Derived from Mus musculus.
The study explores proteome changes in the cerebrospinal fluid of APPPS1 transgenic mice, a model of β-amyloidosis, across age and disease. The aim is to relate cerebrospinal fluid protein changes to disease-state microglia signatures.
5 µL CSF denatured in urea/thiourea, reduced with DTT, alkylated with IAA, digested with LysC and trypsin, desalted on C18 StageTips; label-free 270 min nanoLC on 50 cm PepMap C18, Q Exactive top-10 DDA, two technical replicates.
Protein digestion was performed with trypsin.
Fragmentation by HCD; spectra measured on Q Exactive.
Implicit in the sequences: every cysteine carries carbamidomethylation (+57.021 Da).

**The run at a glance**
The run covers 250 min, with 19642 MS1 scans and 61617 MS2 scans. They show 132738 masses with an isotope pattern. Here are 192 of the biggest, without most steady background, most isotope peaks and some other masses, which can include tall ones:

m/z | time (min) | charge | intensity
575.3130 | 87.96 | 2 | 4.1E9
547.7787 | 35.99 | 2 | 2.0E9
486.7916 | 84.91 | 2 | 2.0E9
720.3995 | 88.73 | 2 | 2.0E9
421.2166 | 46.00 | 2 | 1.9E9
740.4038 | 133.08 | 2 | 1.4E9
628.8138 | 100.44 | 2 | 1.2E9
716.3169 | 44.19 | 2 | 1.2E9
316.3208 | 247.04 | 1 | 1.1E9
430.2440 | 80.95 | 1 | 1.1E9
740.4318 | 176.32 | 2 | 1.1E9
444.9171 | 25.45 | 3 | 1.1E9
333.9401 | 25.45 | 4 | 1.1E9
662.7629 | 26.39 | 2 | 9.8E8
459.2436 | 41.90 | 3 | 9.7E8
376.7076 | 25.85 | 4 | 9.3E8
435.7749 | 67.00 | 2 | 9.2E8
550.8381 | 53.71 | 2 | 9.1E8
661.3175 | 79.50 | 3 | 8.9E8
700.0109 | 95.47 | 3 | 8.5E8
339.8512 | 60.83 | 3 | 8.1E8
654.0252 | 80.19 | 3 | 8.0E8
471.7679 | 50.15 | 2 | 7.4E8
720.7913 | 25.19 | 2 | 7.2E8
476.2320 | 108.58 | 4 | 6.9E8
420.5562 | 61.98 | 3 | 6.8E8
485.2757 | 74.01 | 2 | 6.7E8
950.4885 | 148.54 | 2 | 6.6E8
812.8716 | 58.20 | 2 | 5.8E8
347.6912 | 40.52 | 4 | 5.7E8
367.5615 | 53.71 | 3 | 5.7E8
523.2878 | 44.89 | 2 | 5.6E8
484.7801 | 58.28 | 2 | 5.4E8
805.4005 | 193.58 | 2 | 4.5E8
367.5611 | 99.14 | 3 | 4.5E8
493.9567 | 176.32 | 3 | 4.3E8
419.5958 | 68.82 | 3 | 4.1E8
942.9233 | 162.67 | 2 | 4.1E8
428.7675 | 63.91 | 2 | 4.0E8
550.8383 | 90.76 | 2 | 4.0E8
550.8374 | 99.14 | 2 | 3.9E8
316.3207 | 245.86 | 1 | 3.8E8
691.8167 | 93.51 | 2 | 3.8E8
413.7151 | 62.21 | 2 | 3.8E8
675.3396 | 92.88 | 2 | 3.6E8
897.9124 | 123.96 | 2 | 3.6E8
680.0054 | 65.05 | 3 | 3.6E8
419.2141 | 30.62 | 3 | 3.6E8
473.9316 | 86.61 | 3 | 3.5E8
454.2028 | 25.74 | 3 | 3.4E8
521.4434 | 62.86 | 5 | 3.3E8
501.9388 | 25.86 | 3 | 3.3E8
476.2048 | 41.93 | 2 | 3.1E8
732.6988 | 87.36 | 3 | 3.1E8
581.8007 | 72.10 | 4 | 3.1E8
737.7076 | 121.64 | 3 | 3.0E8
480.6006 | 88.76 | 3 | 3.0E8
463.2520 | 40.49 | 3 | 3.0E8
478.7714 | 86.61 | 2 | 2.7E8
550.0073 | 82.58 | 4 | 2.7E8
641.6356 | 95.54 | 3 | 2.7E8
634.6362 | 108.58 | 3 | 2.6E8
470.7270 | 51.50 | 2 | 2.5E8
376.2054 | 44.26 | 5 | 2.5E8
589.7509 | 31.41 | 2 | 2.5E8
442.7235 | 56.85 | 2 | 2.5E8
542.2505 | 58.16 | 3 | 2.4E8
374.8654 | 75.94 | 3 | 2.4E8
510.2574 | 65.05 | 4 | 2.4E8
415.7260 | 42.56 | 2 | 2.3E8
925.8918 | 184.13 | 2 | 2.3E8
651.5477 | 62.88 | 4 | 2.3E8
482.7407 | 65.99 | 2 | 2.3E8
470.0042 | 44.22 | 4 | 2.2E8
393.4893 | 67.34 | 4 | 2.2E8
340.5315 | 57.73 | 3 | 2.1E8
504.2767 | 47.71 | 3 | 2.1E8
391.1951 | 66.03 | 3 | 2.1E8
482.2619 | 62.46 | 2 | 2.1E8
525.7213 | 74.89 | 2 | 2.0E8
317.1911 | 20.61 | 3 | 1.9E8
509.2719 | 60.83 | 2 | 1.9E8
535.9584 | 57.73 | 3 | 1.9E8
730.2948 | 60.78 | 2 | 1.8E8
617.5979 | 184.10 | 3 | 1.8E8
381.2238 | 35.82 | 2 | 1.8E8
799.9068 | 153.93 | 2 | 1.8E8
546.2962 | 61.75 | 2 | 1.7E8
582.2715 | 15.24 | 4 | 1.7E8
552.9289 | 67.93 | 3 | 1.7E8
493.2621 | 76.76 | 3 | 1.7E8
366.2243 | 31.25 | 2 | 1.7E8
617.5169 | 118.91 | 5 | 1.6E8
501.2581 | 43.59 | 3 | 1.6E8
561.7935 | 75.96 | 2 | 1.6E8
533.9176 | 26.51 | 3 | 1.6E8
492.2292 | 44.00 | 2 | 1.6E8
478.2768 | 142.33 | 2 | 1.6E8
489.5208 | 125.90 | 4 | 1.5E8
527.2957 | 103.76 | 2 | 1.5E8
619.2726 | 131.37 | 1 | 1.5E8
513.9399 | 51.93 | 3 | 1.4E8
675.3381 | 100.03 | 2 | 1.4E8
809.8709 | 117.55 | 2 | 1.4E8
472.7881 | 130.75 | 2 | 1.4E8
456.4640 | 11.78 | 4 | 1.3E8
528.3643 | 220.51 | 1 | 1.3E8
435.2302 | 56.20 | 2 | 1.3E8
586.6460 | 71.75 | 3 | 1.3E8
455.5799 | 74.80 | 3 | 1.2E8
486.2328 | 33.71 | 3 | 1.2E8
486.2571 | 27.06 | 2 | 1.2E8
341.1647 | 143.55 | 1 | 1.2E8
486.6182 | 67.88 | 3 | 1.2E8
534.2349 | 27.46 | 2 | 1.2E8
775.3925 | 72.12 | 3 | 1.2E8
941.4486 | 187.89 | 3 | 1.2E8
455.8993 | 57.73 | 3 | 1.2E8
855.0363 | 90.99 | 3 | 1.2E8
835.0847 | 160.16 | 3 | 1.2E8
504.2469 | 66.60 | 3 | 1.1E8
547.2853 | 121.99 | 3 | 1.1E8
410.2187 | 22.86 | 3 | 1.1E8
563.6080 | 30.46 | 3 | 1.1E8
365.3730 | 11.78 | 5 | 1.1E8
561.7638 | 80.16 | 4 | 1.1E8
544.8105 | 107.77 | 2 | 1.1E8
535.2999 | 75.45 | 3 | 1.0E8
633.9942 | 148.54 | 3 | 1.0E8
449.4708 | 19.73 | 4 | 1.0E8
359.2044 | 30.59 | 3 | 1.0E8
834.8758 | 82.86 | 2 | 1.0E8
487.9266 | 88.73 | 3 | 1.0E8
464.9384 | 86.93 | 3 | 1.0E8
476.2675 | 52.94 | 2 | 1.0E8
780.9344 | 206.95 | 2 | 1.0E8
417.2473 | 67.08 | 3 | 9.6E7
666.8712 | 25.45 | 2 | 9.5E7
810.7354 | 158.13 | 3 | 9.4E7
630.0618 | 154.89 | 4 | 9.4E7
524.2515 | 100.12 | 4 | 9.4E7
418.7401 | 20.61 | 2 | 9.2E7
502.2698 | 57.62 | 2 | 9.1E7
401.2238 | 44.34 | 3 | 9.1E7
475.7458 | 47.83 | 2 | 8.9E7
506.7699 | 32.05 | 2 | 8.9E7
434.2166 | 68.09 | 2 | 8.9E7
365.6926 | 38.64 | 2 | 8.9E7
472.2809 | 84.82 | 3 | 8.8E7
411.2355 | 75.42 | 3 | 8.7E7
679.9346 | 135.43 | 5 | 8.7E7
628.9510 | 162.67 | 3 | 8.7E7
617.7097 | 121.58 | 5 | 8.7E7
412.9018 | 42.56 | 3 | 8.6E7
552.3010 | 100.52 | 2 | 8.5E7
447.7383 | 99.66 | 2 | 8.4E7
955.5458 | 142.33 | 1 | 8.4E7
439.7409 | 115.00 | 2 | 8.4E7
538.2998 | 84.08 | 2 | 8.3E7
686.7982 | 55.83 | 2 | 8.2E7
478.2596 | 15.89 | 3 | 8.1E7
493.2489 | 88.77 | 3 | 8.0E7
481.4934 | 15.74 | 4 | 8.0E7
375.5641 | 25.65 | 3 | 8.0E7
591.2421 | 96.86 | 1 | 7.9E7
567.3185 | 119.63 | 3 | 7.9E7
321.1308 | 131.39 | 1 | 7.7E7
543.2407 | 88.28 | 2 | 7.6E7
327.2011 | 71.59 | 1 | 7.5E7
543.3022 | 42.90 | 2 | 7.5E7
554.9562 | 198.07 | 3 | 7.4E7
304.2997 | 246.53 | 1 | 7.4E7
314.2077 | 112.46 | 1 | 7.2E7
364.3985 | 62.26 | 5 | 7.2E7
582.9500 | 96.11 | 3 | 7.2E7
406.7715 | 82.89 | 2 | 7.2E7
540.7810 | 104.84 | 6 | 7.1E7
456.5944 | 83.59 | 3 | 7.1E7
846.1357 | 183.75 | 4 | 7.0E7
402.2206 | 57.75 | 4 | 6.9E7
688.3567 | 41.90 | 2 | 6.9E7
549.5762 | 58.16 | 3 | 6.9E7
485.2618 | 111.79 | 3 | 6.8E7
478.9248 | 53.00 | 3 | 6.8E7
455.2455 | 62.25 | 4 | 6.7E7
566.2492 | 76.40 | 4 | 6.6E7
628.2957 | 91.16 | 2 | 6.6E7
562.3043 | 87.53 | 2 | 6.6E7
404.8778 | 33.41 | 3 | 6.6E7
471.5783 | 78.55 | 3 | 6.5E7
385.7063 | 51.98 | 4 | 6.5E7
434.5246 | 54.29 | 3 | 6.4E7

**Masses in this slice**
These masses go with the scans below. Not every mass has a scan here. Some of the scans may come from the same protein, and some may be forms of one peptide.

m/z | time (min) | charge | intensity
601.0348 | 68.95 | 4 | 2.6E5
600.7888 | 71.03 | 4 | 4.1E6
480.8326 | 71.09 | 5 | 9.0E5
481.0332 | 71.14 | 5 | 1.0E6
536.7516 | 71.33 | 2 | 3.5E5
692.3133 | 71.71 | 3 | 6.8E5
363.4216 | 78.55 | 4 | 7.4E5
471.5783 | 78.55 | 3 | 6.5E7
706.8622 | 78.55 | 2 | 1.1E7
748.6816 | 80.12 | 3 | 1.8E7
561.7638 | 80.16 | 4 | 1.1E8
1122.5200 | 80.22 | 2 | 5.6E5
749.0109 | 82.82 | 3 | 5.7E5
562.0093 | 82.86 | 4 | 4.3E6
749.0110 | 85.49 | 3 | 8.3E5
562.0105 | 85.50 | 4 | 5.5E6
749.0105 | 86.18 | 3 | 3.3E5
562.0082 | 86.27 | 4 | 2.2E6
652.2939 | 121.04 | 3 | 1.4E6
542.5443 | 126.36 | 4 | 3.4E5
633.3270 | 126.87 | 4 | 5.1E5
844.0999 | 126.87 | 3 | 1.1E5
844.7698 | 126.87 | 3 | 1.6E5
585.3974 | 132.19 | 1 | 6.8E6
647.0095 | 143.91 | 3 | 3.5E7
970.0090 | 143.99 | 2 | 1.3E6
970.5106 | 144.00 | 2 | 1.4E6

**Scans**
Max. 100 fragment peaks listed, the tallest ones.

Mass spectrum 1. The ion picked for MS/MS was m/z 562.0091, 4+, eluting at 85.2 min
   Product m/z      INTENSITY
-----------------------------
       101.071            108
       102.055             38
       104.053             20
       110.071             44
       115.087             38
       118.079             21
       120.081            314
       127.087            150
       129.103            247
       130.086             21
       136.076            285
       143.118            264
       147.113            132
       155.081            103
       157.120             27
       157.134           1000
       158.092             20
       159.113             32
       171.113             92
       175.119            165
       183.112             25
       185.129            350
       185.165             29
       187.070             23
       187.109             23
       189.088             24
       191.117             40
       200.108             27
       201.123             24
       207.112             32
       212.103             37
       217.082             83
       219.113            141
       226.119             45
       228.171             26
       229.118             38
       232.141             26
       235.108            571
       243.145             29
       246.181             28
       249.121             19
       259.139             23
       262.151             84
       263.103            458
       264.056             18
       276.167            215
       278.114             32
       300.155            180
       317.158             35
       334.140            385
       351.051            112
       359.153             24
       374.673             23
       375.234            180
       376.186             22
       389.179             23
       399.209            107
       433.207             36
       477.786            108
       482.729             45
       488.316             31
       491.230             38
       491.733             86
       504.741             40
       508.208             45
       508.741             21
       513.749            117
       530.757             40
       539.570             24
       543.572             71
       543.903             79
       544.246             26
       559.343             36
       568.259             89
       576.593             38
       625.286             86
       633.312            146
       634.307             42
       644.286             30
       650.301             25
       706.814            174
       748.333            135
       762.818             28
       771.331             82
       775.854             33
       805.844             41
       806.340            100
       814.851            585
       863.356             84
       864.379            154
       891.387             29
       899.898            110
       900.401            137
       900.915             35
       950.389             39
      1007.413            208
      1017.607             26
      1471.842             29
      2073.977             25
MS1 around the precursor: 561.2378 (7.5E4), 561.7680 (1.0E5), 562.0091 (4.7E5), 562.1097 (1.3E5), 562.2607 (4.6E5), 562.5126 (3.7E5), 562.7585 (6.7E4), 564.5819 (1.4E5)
Assignments: 175.119 = y1; 262.151 = y2; 399.209 = y3; 200.108 = y3++; 633.312 = y5; 317.158 = y5++; 748.333 = y6; 374.673 = y6++; 863.356 = y7; 950.389 = y8; 1007.413 = y9; 568.259 = y10++; 625.286 = y11++; 706.814 = y12++; 771.331 = y13++; 814.851 = y14++; 543.572 = y14+++; 864.379 = y15++; 576.593 = y15+++; 899.898 = y16++; 544.246 = y19++++; 185.129 = b2; 300.155 = b3; 158.092 = y1-NH3; 762.818 = y13-NH3++; 805.844 = y14-H2O++; 806.340 = y14-NH3++; 891.387 = y16-NH3++; 157.134 = a2; 143.118 = int(AV-CO); 159.113 = int(VS-CO); 171.113 = int(AV); 187.070 = int(DA); 187.109 = int(VS); 189.088 = int(SE-CO); 191.117 = int(FA-CO); 201.123 = int(LD-CO); 207.112 = int(AY-CO); 217.082 = int(SE); 219.113 = int(FA); 229.118 = int(LD); 235.108 = int(AY); 243.145 = int(NK); 263.103 = int(DF); 278.114 = int(YN); 334.140 = int(DFA); 376.186 = int(LDF); 433.207 = int(DFAV); 102.055 = imm(E); 110.071 = imm(H); 120.081 = imm(F); 136.076 = imm(Y); 543.903 = y14+++ isotope; 900.401 = y16++ isotope
Interpretation: ALDFAVSEYNKGSN[+0.9840]DAYHSR, 99%
From: Cystatin-C (Cst3, P21460)

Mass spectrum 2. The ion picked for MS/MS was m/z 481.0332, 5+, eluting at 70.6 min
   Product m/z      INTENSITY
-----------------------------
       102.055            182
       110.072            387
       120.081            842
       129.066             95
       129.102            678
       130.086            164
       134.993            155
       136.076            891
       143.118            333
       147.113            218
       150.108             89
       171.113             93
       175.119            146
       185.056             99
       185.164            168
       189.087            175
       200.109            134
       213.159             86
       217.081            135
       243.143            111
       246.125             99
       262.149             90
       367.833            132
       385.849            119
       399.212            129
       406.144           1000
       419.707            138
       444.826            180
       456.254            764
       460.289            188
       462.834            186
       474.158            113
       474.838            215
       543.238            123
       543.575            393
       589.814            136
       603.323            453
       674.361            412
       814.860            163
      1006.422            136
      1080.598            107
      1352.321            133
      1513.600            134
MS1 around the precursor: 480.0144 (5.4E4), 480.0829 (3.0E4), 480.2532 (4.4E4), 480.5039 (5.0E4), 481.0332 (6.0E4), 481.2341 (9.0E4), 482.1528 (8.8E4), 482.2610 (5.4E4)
Assignments: 175.119 = y1; 262.149 = y2; 399.212 = y3; 200.109 = y3++; 1006.422 = y9; 543.238 = y14+++; 456.254 = b4; 603.323 = b5; 674.361 = b6; 143.118 = int(AV-CO); 171.113 = int(AV); 189.087 = int(SE-CO); 217.081 = int(SE); 243.143 = int(NK); 102.055 = imm(E); 110.072 = imm(H); 120.081 = imm(F); 136.076 = imm(Y); 543.575 = y14+++ isotope
Interpretation: RALDFAVSEYNKGSNDAYHSR via the M+1 peak, 85%
From: Cystatin-C (Cst3, P21460)

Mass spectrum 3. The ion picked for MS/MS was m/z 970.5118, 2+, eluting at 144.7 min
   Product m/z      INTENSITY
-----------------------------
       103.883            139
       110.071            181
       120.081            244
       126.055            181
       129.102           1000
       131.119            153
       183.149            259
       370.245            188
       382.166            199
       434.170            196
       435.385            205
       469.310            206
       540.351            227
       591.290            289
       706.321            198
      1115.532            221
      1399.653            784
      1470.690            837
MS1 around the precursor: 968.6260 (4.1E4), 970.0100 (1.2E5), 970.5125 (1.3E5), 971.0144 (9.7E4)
Assignments: 591.290 = y5; 706.321 = y6; 1399.653 = y12; 1470.690 = y13; 370.245 = b3; 469.310 = b4; 540.351 = b5; 120.081 = imm(F)
Interpretation: KQLVAGVNYFLDVEMGR via the M+1 peak, 90%
From: Cystatin-C (Cst3, P21460)

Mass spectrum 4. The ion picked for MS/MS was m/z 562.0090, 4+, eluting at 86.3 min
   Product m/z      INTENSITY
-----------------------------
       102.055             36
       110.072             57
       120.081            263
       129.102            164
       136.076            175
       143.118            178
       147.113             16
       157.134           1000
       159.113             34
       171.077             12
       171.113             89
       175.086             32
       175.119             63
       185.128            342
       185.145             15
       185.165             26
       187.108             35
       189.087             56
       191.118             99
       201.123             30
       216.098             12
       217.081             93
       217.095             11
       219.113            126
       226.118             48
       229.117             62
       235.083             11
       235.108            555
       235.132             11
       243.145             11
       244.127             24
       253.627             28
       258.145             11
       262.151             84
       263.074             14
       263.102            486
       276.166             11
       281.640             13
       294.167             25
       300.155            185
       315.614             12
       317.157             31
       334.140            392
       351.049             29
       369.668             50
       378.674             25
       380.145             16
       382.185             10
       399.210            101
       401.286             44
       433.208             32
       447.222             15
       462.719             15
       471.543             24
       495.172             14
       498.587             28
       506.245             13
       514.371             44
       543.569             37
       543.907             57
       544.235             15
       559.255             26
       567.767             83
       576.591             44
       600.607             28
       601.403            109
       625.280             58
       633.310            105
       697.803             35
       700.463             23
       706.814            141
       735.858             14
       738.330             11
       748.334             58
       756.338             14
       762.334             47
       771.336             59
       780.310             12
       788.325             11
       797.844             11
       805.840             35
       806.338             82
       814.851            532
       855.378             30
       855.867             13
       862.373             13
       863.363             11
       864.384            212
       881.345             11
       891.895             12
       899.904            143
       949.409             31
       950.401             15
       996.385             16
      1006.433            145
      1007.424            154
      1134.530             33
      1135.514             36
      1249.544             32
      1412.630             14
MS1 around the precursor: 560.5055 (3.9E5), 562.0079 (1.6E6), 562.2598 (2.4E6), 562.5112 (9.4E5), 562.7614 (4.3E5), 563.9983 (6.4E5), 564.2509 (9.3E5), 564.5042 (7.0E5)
The same precursor as scan 1. A modification may sit on another residue here, which would move the fragments between the two sites. Recurring here: scan 1's y11++, y12++, y13++, y14++, y14+++, y15++, y15+++ and y16++.
Assignments: 175.119 = y1; 262.151 = y2; 399.210 = y3; 281.640 = y4++; 633.310 = y5; 317.157 = y5++; 748.334 = y6; 862.373 = y7; 949.409 = y8; 1006.433 = y9; 1134.530 = y10; 567.767 = y10++; 1249.544 = y11; 625.280 = y11++; 1412.630 = y12; 706.814 = y12++; 471.543 = y12+++; 771.336 = y13++; 814.851 = y14++; 543.569 = y14+++; 864.384 = y15++; 576.591 = y15+++; 899.904 = y16++; 185.128 = b2; 300.155 = b3; 447.222 = b4; 382.185 = y3-NH3; 559.255 = y10-NH3++; 697.803 = y12-H2O++; 762.334 = y13-H2O++; 805.840 = y14-H2O++; 806.338 = y14-NH3++; 855.378 = y15-H2O++; 855.867 = y15-NH3++; 157.134 = a2; 143.118 = int(AV-CO); 159.113 = int(VS-CO); 171.113 = int(AV); 187.108 = int(VS); 189.087 = int(SE-CO); 191.118 = int(FA-CO); 201.123 = int(LD-CO); 217.081 = int(SE); 219.113 = int(FA); 229.117 = int(LD); 235.108 = int(AY); 244.127 = int(N[+0.9840]K); 258.145 = int(AVS); 263.102 = int(DF); 334.140 = int(DFA); 380.145 = int(SEY); 433.208 = int(DFAV); 495.172 = int(SEYN[+0.9840]); 102.055 = imm(E); 110.072 = imm(H); 120.081 = imm(F); 136.076 = imm(Y); 543.907 = y14+++ isotope
Interpretation: ALDFAVSEYN[+0.9840]KGSNDAYHSR, 95%
From: Cystatin-C (Cst3, P21460)

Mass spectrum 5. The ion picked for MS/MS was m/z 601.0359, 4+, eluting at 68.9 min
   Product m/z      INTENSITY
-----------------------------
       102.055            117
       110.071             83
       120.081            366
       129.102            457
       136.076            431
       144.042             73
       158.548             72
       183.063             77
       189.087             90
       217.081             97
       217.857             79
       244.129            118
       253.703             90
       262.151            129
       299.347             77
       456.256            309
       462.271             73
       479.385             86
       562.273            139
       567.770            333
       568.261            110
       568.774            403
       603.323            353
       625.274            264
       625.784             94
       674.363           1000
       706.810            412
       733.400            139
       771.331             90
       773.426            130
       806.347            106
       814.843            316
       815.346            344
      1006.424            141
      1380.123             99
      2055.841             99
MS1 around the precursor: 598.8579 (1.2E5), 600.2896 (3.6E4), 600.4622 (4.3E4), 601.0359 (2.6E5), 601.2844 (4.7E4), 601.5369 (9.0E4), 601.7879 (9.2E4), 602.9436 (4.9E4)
Against scan 1, this peptide measures about 156.11 Da heavier. Shared peaks include that scan's y2, y11++, y12++, y13++ and y14++. Shifted by that mass: that scan's b3 to 456.256 (b4 here).
Assignments: 262.151 = y2; 562.273 = y4; 1006.424 = y9; 567.770 = y10++; 625.274 = y11++; 706.810 = y12++; 771.331 = y13++; 814.843 = y14++; 456.256 = b4; 603.323 = b5; 674.363 = b6; 773.426 = b7; 806.347 = y14-NH3++; 625.784 = b11-NH3++; 189.087 = int(SE-CO); 217.081 = int(SE); 244.129 = int(N[+0.9840]K); 102.055 = imm(E); 110.071 = imm(H); 120.081 = imm(F); 136.076 = imm(Y); 815.346 = y14++ isotope
Interpretation: RALDFAVSEYN[+0.9840]KGSNDAYHSR, 95%
From: Cystatin-C (Cst3, P21460)

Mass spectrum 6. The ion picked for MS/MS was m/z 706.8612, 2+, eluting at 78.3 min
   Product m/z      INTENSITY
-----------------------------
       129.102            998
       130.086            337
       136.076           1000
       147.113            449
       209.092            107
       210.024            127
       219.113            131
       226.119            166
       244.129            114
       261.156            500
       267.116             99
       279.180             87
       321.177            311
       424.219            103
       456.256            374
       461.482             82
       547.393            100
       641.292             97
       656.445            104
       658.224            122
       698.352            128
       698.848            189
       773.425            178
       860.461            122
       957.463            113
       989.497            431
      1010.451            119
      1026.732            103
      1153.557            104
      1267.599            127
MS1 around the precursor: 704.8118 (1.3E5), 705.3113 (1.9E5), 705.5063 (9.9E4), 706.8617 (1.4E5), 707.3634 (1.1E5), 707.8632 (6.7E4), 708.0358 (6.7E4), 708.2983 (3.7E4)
Assignments: 147.113 = y1; 261.156 = y2; 424.219 = y3; 957.463 = y8; 456.256 = b4; 773.425 = b7; 860.461 = b8; 989.497 = b9; 129.102 = y1-H2O; 130.086 = y1-NH3; 244.129 = y2-NH3; 698.352 = p-NH3++; 219.113 = int(FA); 136.076 = imm(Y); 698.848 = p-NH3++ isotope
Interpretation: RALDFAVSEYNK, 99%
From: Cystatin-C (Cst3, P21460)

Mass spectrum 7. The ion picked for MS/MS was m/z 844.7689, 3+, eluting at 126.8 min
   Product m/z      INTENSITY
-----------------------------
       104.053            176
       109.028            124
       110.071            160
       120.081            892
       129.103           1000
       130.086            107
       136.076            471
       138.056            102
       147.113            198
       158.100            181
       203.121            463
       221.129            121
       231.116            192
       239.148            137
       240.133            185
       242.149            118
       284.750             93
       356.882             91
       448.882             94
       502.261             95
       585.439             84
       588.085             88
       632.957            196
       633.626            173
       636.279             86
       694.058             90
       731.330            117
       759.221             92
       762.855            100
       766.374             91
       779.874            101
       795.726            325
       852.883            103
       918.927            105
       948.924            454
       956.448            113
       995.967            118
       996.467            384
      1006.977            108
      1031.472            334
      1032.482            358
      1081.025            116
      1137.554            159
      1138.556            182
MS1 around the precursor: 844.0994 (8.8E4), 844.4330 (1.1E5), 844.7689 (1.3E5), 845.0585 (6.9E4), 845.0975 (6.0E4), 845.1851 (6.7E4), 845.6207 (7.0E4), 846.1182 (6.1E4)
Assignments: 147.113 = y1; 766.374 = y6; 995.967 = y17++; 1031.472 = y18++; 1081.025 = y19++; 1137.554 = y20++; 129.103 = y1-H2O; 130.086 = y1-NH3; 239.148 = b2-H2O; 240.133 = b2-NH3; 120.081 = b2-H2O++; 104.053 = imm(M); 136.076 = imm(Y); 996.467 = y17++ isotope
Interpretation: KQLVAGVNYFLDVEMGRTTCTK via the M+2 peak, 90%
From: Cystatin-C (Cst3, P21460)

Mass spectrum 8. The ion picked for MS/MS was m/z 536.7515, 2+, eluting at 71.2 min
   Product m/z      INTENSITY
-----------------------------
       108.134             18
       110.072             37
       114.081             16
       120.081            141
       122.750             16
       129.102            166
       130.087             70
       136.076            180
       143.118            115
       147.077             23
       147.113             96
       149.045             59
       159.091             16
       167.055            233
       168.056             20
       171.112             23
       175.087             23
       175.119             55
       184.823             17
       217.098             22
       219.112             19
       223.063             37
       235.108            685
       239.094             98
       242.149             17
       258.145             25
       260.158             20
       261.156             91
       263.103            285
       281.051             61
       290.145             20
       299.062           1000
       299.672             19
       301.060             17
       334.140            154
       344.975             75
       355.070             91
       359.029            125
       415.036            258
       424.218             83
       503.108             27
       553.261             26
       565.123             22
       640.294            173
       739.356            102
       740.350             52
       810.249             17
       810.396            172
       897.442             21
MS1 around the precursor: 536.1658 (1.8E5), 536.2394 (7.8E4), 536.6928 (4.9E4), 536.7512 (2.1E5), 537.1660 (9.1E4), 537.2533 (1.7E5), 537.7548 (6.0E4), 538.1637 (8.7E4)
Compared with scan 6, this peptide measures about 340.22 Da lighter. Shared peaks include scan 6's y1, y2 and y3.
Assignments: 147.113 = y1; 261.156 = y2; 424.218 = y3; 553.261 = y4; 640.294 = y5; 739.356 = y6; 810.396 = y7; 263.103 = b2; 334.140 = b3; 129.102 = y1-H2O; 130.087 = y1-NH3; 235.108 = a2; 143.118 = int(AV-CO); 171.112 = int(AV); 219.112 = int(FA); 258.145 = int(AVS); 120.081 = imm(F); 136.076 = imm(Y)
Interpretation: DFAVSEYNK, 99%
From: Cystatin-C (Cst3, P21460)

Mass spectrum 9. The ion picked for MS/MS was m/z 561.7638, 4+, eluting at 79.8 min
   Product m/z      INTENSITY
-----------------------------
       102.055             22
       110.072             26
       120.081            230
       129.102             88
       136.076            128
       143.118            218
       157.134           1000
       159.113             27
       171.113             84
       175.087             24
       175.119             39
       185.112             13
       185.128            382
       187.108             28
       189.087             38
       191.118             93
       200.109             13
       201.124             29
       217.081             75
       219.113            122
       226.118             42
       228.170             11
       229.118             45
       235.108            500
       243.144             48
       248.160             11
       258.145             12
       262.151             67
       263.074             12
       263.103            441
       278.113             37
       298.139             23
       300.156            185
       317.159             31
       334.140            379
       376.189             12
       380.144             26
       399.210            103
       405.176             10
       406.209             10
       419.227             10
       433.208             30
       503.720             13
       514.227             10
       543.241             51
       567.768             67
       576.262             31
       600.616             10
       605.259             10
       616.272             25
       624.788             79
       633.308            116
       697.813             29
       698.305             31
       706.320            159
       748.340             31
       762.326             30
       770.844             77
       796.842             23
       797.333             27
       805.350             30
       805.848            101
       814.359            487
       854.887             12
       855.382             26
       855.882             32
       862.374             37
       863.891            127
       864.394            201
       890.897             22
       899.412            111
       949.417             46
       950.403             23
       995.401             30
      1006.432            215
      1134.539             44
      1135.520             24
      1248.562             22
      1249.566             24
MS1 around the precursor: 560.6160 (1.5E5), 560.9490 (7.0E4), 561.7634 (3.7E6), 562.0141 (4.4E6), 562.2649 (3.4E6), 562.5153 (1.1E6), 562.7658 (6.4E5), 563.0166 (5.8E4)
Against scan 4, this peptide measures about 0.98 Da lighter. The peaks in common include that scan's y3, y5, y5++, y6, y7, y8, y9 and y10++. Shifted by that mass, divided by the ion's charge: that scan's y11 to 1248.562, y11++ to 624.788, y12++ to 706.320, y13++ to 770.844, y14++ to 814.359.
Assignments: 175.119 = y1; 262.151 = y2; 399.210 = y3; 200.109 = y3++; 633.308 = y5; 317.159 = y5++; 748.340 = y6; 862.374 = y7; 949.417 = y8; 1006.432 = y9; 503.720 = y9++; 567.768 = y10++; 1248.562 = y11; 624.788 = y11++; 706.320 = y12++; 770.844 = y13++; 514.227 = y13+++; 814.359 = y14++; 543.241 = y14+++; 863.891 = y15++; 576.262 = y15+++; 899.412 = y16++; 185.128 = b2; 300.156 = b3; 697.813 = y12-NH3++; 762.326 = y13-NH3++; 805.350 = y14-H2O++; 805.848 = y14-NH3++; 854.887 = y15-H2O++; 855.382 = y15-NH3++; 890.897 = y16-NH3++; 157.134 = a2; 143.118 = int(AV-CO); 159.113 = int(VS-CO); 171.113 = int(AV); 187.108 = int(VS); 189.087 = int(SE-CO); 191.118 = int(FA-CO); 201.124 = int(LD-CO); 217.081 = int(SE); 219.113 = int(FA); 229.118 = int(LD); 235.108 = int(AY); 243.144 = int(NK); 258.145 = int(AVS); 263.103 = int(DF); 278.113 = int(YN); 334.140 = int(DFA); 376.189 = int(LDF); 380.144 = int(SEY); 406.209 = int(YNK); 433.208 = int(DFAV); 102.055 = imm(E); 110.072 = imm(H); 120.081 = imm(F); 136.076 = imm(Y); 855.882 = y15-NH3++ isotope; 864.394 = y15++ isotope; 1249.566 = y11 isotope
Interpretation: ALDFAVSEYNKGSNDAYHSR, 99%
From: Cystatin-C (Cst3, P21460)

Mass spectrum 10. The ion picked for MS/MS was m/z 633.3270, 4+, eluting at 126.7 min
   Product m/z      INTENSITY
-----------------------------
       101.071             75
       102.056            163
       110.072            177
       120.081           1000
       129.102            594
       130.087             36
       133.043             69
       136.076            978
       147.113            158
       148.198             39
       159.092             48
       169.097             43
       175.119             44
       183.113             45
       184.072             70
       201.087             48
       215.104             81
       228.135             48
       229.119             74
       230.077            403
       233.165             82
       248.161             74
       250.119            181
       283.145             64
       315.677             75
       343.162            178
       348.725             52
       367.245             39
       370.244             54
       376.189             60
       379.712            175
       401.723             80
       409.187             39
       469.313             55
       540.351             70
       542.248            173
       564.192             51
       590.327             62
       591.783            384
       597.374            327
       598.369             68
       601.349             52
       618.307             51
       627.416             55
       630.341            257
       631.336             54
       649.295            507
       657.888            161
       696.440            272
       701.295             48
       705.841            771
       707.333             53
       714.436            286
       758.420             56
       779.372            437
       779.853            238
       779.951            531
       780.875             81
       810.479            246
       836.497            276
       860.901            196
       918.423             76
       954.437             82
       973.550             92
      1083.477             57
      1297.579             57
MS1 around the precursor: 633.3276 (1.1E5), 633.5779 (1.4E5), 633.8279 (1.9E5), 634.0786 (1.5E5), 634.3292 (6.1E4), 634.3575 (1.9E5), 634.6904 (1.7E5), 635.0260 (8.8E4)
Assignments: 147.113 = y1; 248.161 = y2; 954.437 = y8; 1083.477 = y9; 542.248 = y9++; 591.783 = y10++; 1297.579 = y11; 649.295 = y11++; 705.841 = y12++; 779.372 = y13++; 860.901 = y14++; 370.244 = b3; 469.313 = b4; 540.351 = b5; 597.374 = b6; 696.440 = b7; 348.725 = b7++; 810.479 = b8; 973.550 = b9; 129.102 = y1-H2O; 130.087 = y1-NH3; 120.081 = b2-H2O++; 215.104 = int(DV); 228.135 = int(VAG); 229.119 = int(LD); 376.189 = int(FLD); 101.071 = imm(Q); 102.056 = imm(E); 133.043 = imm(C(cam)); 136.076 = imm(Y)
Interpretation: KQLVAGVNYFLDVEMGRTTCTK, 99%
From: Cystatin-C (Cst3, P21460)

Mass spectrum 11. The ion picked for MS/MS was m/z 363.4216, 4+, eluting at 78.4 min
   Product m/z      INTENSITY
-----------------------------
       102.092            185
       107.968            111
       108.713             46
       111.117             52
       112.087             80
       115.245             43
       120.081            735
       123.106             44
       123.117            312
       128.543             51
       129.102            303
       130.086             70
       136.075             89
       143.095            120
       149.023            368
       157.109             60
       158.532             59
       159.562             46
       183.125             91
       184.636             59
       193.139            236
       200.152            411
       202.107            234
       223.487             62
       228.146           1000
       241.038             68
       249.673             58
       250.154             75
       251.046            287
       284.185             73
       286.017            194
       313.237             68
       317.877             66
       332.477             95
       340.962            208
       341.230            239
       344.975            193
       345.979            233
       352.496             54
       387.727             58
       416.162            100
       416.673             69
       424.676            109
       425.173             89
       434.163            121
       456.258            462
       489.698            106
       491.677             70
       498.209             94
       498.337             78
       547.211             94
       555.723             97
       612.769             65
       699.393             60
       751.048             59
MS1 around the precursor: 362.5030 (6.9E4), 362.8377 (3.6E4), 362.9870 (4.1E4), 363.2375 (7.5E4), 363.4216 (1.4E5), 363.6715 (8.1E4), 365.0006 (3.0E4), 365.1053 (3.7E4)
Assignments: 424.676 = y7++; 498.209 = y8++; 555.723 = y9++; 228.146 = b2; 341.230 = b3; 456.258 = b4; 129.102 = y1-H2O; 130.086 = y1-NH3; 416.162 = y7-NH3++; 489.698 = y8-NH3++; 547.211 = y9-NH3++; 200.152 = a2; 313.237 = a3; 112.087 = imm(R-NH3); 120.081 = imm(F); 136.075 = imm(Y)
Interpretation: RALDFAVSEYNK and a calcium ion in place of two protons (+37.947 Da), position not fixed by the fragments, 25%
From: Cystatin-C (Cst3, P21460), if the peptide is right

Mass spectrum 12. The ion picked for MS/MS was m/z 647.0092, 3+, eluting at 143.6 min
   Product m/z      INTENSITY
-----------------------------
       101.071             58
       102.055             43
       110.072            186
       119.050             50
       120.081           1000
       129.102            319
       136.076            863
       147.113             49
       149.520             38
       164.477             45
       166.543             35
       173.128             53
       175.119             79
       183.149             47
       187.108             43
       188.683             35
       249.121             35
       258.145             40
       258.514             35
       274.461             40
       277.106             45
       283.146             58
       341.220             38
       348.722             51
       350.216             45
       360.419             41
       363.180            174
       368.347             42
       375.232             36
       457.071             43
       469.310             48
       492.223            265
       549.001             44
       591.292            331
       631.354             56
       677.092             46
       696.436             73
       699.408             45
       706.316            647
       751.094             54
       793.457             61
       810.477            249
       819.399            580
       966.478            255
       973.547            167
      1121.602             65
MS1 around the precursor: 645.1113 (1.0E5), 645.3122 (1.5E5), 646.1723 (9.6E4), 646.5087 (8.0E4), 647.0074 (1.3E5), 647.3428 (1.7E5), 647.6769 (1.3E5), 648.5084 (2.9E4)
Compared with scan 10, the neutral mass is about 591.27 Da lighter. Recurring here: scan 10's b4, b7, b7++, b8 and b9. Moved by the same mass: scan 10's y11 to 706.316 (y6 here).
Assignments: 175.119 = y1; 363.180 = y3; 492.223 = y4; 591.292 = y5; 706.316 = y6; 819.399 = y7; 966.478 = y8; 469.310 = b4; 696.436 = b7; 348.722 = b7++; 810.477 = b8; 973.547 = b9; 120.081 = b2-H2O++; 793.457 = b8-NH3; 101.071 = imm(Q); 102.055 = imm(E); 136.076 = imm(Y)
Interpretation: KQLVAGVNYFLDVEMGR, 99%
From: Cystatin-C (Cst3, P21460)

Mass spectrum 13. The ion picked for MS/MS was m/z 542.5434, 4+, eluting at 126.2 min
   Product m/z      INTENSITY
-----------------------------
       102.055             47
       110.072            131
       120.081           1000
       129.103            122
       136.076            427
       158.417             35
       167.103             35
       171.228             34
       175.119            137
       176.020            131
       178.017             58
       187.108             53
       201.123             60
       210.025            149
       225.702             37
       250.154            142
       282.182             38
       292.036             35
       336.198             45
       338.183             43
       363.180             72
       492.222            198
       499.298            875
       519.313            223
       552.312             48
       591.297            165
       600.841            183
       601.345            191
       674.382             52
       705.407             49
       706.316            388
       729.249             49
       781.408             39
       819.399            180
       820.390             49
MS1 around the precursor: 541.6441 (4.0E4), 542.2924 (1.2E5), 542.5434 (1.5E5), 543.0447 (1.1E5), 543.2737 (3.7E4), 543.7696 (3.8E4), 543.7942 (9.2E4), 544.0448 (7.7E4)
Assignments: 175.119 = y1; 363.180 = y3; 492.222 = y4; 591.297 = y5; 706.316 = y6; 819.399 = y7; 519.313 = b10++; 600.841 = b11++; 674.382 = b12++; 102.055 = imm(E); 120.081 = imm(F); 136.076 = imm(Y); 601.345 = b11++ isotope
Interpretation: ARKQLVAGVNYFLDVEMGR via the M+1 peak, 90%
From: Cystatin-C (Cst3, P21460)

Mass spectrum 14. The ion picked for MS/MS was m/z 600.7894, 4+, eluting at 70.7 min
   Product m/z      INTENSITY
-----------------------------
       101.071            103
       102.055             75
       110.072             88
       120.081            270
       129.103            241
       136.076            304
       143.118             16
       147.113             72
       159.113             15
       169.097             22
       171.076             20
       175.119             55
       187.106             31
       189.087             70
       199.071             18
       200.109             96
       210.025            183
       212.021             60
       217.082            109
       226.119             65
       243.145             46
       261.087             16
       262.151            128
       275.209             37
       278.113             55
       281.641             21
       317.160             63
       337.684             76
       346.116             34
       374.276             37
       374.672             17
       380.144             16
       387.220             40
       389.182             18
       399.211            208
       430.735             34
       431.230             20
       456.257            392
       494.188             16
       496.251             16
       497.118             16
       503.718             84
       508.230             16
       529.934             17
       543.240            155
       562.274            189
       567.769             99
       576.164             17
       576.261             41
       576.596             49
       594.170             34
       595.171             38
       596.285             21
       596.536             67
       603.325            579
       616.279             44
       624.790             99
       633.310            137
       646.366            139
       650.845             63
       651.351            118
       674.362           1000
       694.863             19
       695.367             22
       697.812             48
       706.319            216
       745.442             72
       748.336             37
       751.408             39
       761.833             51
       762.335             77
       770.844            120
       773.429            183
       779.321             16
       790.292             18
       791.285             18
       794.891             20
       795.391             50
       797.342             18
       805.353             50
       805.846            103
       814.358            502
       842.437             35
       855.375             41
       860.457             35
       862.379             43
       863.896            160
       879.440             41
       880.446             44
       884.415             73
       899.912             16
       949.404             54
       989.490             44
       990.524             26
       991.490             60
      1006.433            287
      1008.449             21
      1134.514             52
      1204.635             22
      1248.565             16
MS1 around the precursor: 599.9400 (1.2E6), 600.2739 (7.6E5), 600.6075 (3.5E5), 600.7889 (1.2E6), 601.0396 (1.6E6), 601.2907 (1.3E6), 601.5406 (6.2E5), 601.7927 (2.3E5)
Compared with scan 5, the neutral mass is about 0.99 Da lighter. Shared peaks include scan 5's b4, b5, b6, b7, y2, y4, y9 and y10++. Shifted by that mass, divided by the ion's charge: scan 5's y11++ to 624.790, y12++ to 706.319, y13++ to 770.844, y14++ to 814.358.
Assignments: 175.119 = y1; 262.151 = y2; 399.211 = y3; 200.109 = y3++; 562.274 = y4; 281.641 = y4++; 633.310 = y5; 317.160 = y5++; 748.336 = y6; 374.672 = y6++; 862.379 = y7; 949.404 = y8; 1006.433 = y9; 503.718 = y9++; 1134.514 = y10; 567.769 = y10++; 1248.565 = y11; 624.790 = y11++; 706.319 = y12++; 770.844 = y13++; 814.358 = y14++; 543.240 = y14+++; 863.896 = y15++; 576.261 = y15+++; 456.257 = b4; 603.325 = b5; 674.362 = b6; 337.684 = b6++; 773.429 = b7; 387.220 = b7++; 860.457 = b8; 430.735 = b8++; 884.415 = b16++; 616.279 = y5-NH3; 697.812 = y12-NH3++; 761.833 = y13-H2O++; 762.335 = y13-NH3++; 805.353 = y14-H2O++; 805.846 = y14-NH3++; 855.375 = y15-NH3++; 646.366 = a6; 596.285 = p-H2O++++; 596.536 = p-NH3++++; 159.113 = int(VS-CO); 169.097 = int(VS-H2O); 187.106 = int(VS); 189.087 = int(SE-CO); 199.071 = int(SE-H2O); 217.082 = int(SE); 243.145 = int(NK); 278.113 = int(YN); 380.144 = int(SEY); 494.188 = int(SEYN); 102.055 = imm(E); 110.072 = imm(H); 120.081 = imm(F); 136.076 = imm(Y); 576.596 = y15+++ isotope
Interpretation: RALDFAVSEYNKGSNDAYHSR, 99%
From: Cystatin-C (Cst3, P21460)

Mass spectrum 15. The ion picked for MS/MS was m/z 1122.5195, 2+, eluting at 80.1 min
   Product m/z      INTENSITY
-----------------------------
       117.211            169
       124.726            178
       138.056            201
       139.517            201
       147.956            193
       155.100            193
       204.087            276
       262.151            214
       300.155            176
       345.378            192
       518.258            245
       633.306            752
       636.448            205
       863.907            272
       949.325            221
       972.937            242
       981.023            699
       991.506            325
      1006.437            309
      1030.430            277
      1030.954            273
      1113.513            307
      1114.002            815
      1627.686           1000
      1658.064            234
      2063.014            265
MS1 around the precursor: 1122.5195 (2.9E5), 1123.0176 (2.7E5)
Same neutral mass as scan 9, at another charge and at about the same time. Shared peaks include that scan's b3, y2, y5, y9 and y15++.
Assignments: 262.151 = y2; 633.306 = y5; 1006.437 = y9; 1627.686 = y14; 863.907 = y15++; 972.937 = y17++; 300.155 = b3; 518.258 = b5; 1113.513 = p-H2O++; 1114.002 = p-NH3++
Interpretation: ALDFAVSEYNKGSNDAYHSR, 90%
From: Cystatin-C (Cst3, P21460)

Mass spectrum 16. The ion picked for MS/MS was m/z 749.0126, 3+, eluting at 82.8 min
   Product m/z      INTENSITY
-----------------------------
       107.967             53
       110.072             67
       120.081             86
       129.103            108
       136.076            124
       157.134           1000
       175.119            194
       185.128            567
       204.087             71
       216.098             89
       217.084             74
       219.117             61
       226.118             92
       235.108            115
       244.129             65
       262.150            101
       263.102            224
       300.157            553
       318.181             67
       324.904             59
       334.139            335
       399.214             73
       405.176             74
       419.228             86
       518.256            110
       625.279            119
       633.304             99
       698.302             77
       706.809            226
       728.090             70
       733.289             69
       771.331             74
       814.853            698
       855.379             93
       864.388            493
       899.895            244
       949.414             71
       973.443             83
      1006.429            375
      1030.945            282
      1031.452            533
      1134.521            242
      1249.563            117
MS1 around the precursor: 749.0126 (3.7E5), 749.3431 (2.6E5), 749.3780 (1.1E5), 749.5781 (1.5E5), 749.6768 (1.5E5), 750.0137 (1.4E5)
The same neutral mass as scan 1, in a different charge state, but 2 min earlier. A modification may sit on another residue here, which would move the fragments between the two sites. The peaks in common include scan 1's y3, y5, y11++, y12++, y13++, y14++, y15++ and y16++.
Assignments: 175.119 = y1; 262.150 = y2; 399.214 = y3; 633.304 = y5; 949.414 = y8; 1006.429 = y9; 1134.521 = y10; 1249.563 = y11; 625.279 = y11++; 706.809 = y12++; 771.331 = y13++; 814.853 = y14++; 864.388 = y15++; 899.895 = y16++; 973.443 = y17++; 1030.945 = y18++; 185.128 = b2; 300.157 = b3; 518.256 = b5; 698.302 = y12-NH3++; 855.379 = y15-H2O++; 157.134 = a2; 235.108 = int(AY); 244.129 = int(N[+0.9840]K); 263.102 = int(DF); 318.181 = int(FAV); 334.139 = int(DFA); 110.072 = imm(H); 120.081 = imm(F); 136.076 = imm(Y); 1031.452 = y18++ isotope
Interpretation: ALDFAVSEYN[+0.9840]KGSNDAYHSR, 99%
From: Cystatin-C (Cst3, P21460)

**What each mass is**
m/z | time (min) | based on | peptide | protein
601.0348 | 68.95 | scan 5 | RALDFAVSEYN[+0.9840]KGSNDAYHSR | Cst3
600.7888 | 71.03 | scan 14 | RALDFAVSEYNKGSNDAYHSR | Cst3
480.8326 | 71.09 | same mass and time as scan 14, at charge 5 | RALDFAVSEYNKGSNDAYHSR | Cst3
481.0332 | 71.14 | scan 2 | RALDFAVSEYNKGSNDAYHSR via the M+1 peak | Cst3
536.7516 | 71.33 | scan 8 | DFAVSEYNK | Cst3
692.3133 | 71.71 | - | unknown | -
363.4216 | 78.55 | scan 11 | RALDFAVSEYNK, carrying a calcium ion in place of two protons (+37.947 Da) at an undetermined site (only a guess) | Cst3, if the peptide is right
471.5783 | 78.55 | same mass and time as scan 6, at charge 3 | RALDFAVSEYNK | Cst3
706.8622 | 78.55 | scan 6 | RALDFAVSEYNK | Cst3
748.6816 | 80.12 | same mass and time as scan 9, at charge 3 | ALDFAVSEYNKGSNDAYHSR | Cst3
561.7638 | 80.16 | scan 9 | ALDFAVSEYNKGSNDAYHSR | Cst3
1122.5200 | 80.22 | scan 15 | ALDFAVSEYNKGSNDAYHSR | Cst3
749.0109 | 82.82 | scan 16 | ALDFAVSEYN[+0.9840]KGSNDAYHSR | Cst3
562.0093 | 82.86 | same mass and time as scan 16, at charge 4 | ALDFAVSEYN[+0.9840]KGSNDAYHSR | Cst3
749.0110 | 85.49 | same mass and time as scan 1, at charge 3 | ALDFAVSEYNKGSN[+0.9840]DAYHSR | Cst3
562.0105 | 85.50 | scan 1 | ALDFAVSEYNKGSN[+0.9840]DAYHSR | Cst3
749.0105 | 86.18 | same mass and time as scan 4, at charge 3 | ALDFAVSEYN[+0.9840]KGSNDAYHSR | Cst3
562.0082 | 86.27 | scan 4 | ALDFAVSEYN[+0.9840]KGSNDAYHSR | Cst3
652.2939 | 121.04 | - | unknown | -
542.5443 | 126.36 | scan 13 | ARKQLVAGVNYFLDVEMGR via the M+1 peak | Cst3
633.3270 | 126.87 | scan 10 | KQLVAGVNYFLDVEMGRTTCTK | Cst3
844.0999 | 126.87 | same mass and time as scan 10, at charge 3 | KQLVAGVNYFLDVEMGRTTCTK | Cst3
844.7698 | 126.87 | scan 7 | KQLVAGVNYFLDVEMGRTTCTK via the M+2 peak | Cst3
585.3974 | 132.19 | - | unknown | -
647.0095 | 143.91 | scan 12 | KQLVAGVNYFLDVEMGR | Cst3
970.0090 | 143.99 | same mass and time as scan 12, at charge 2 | KQLVAGVNYFLDVEMGR | Cst3
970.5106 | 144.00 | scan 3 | KQLVAGVNYFLDVEMGR via the M+1 peak | Cst3

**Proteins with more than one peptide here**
- Scans 1, 2, 3, 4, 5, 6, 7, 8, 9, 10, 12, 13, 14, 15 and 16: 7 peptides of Cystatin-C (Cst3, P21460). These scans cover residues 45-65 and 72-95 of its 140 residues. Scan 11 may belong here too.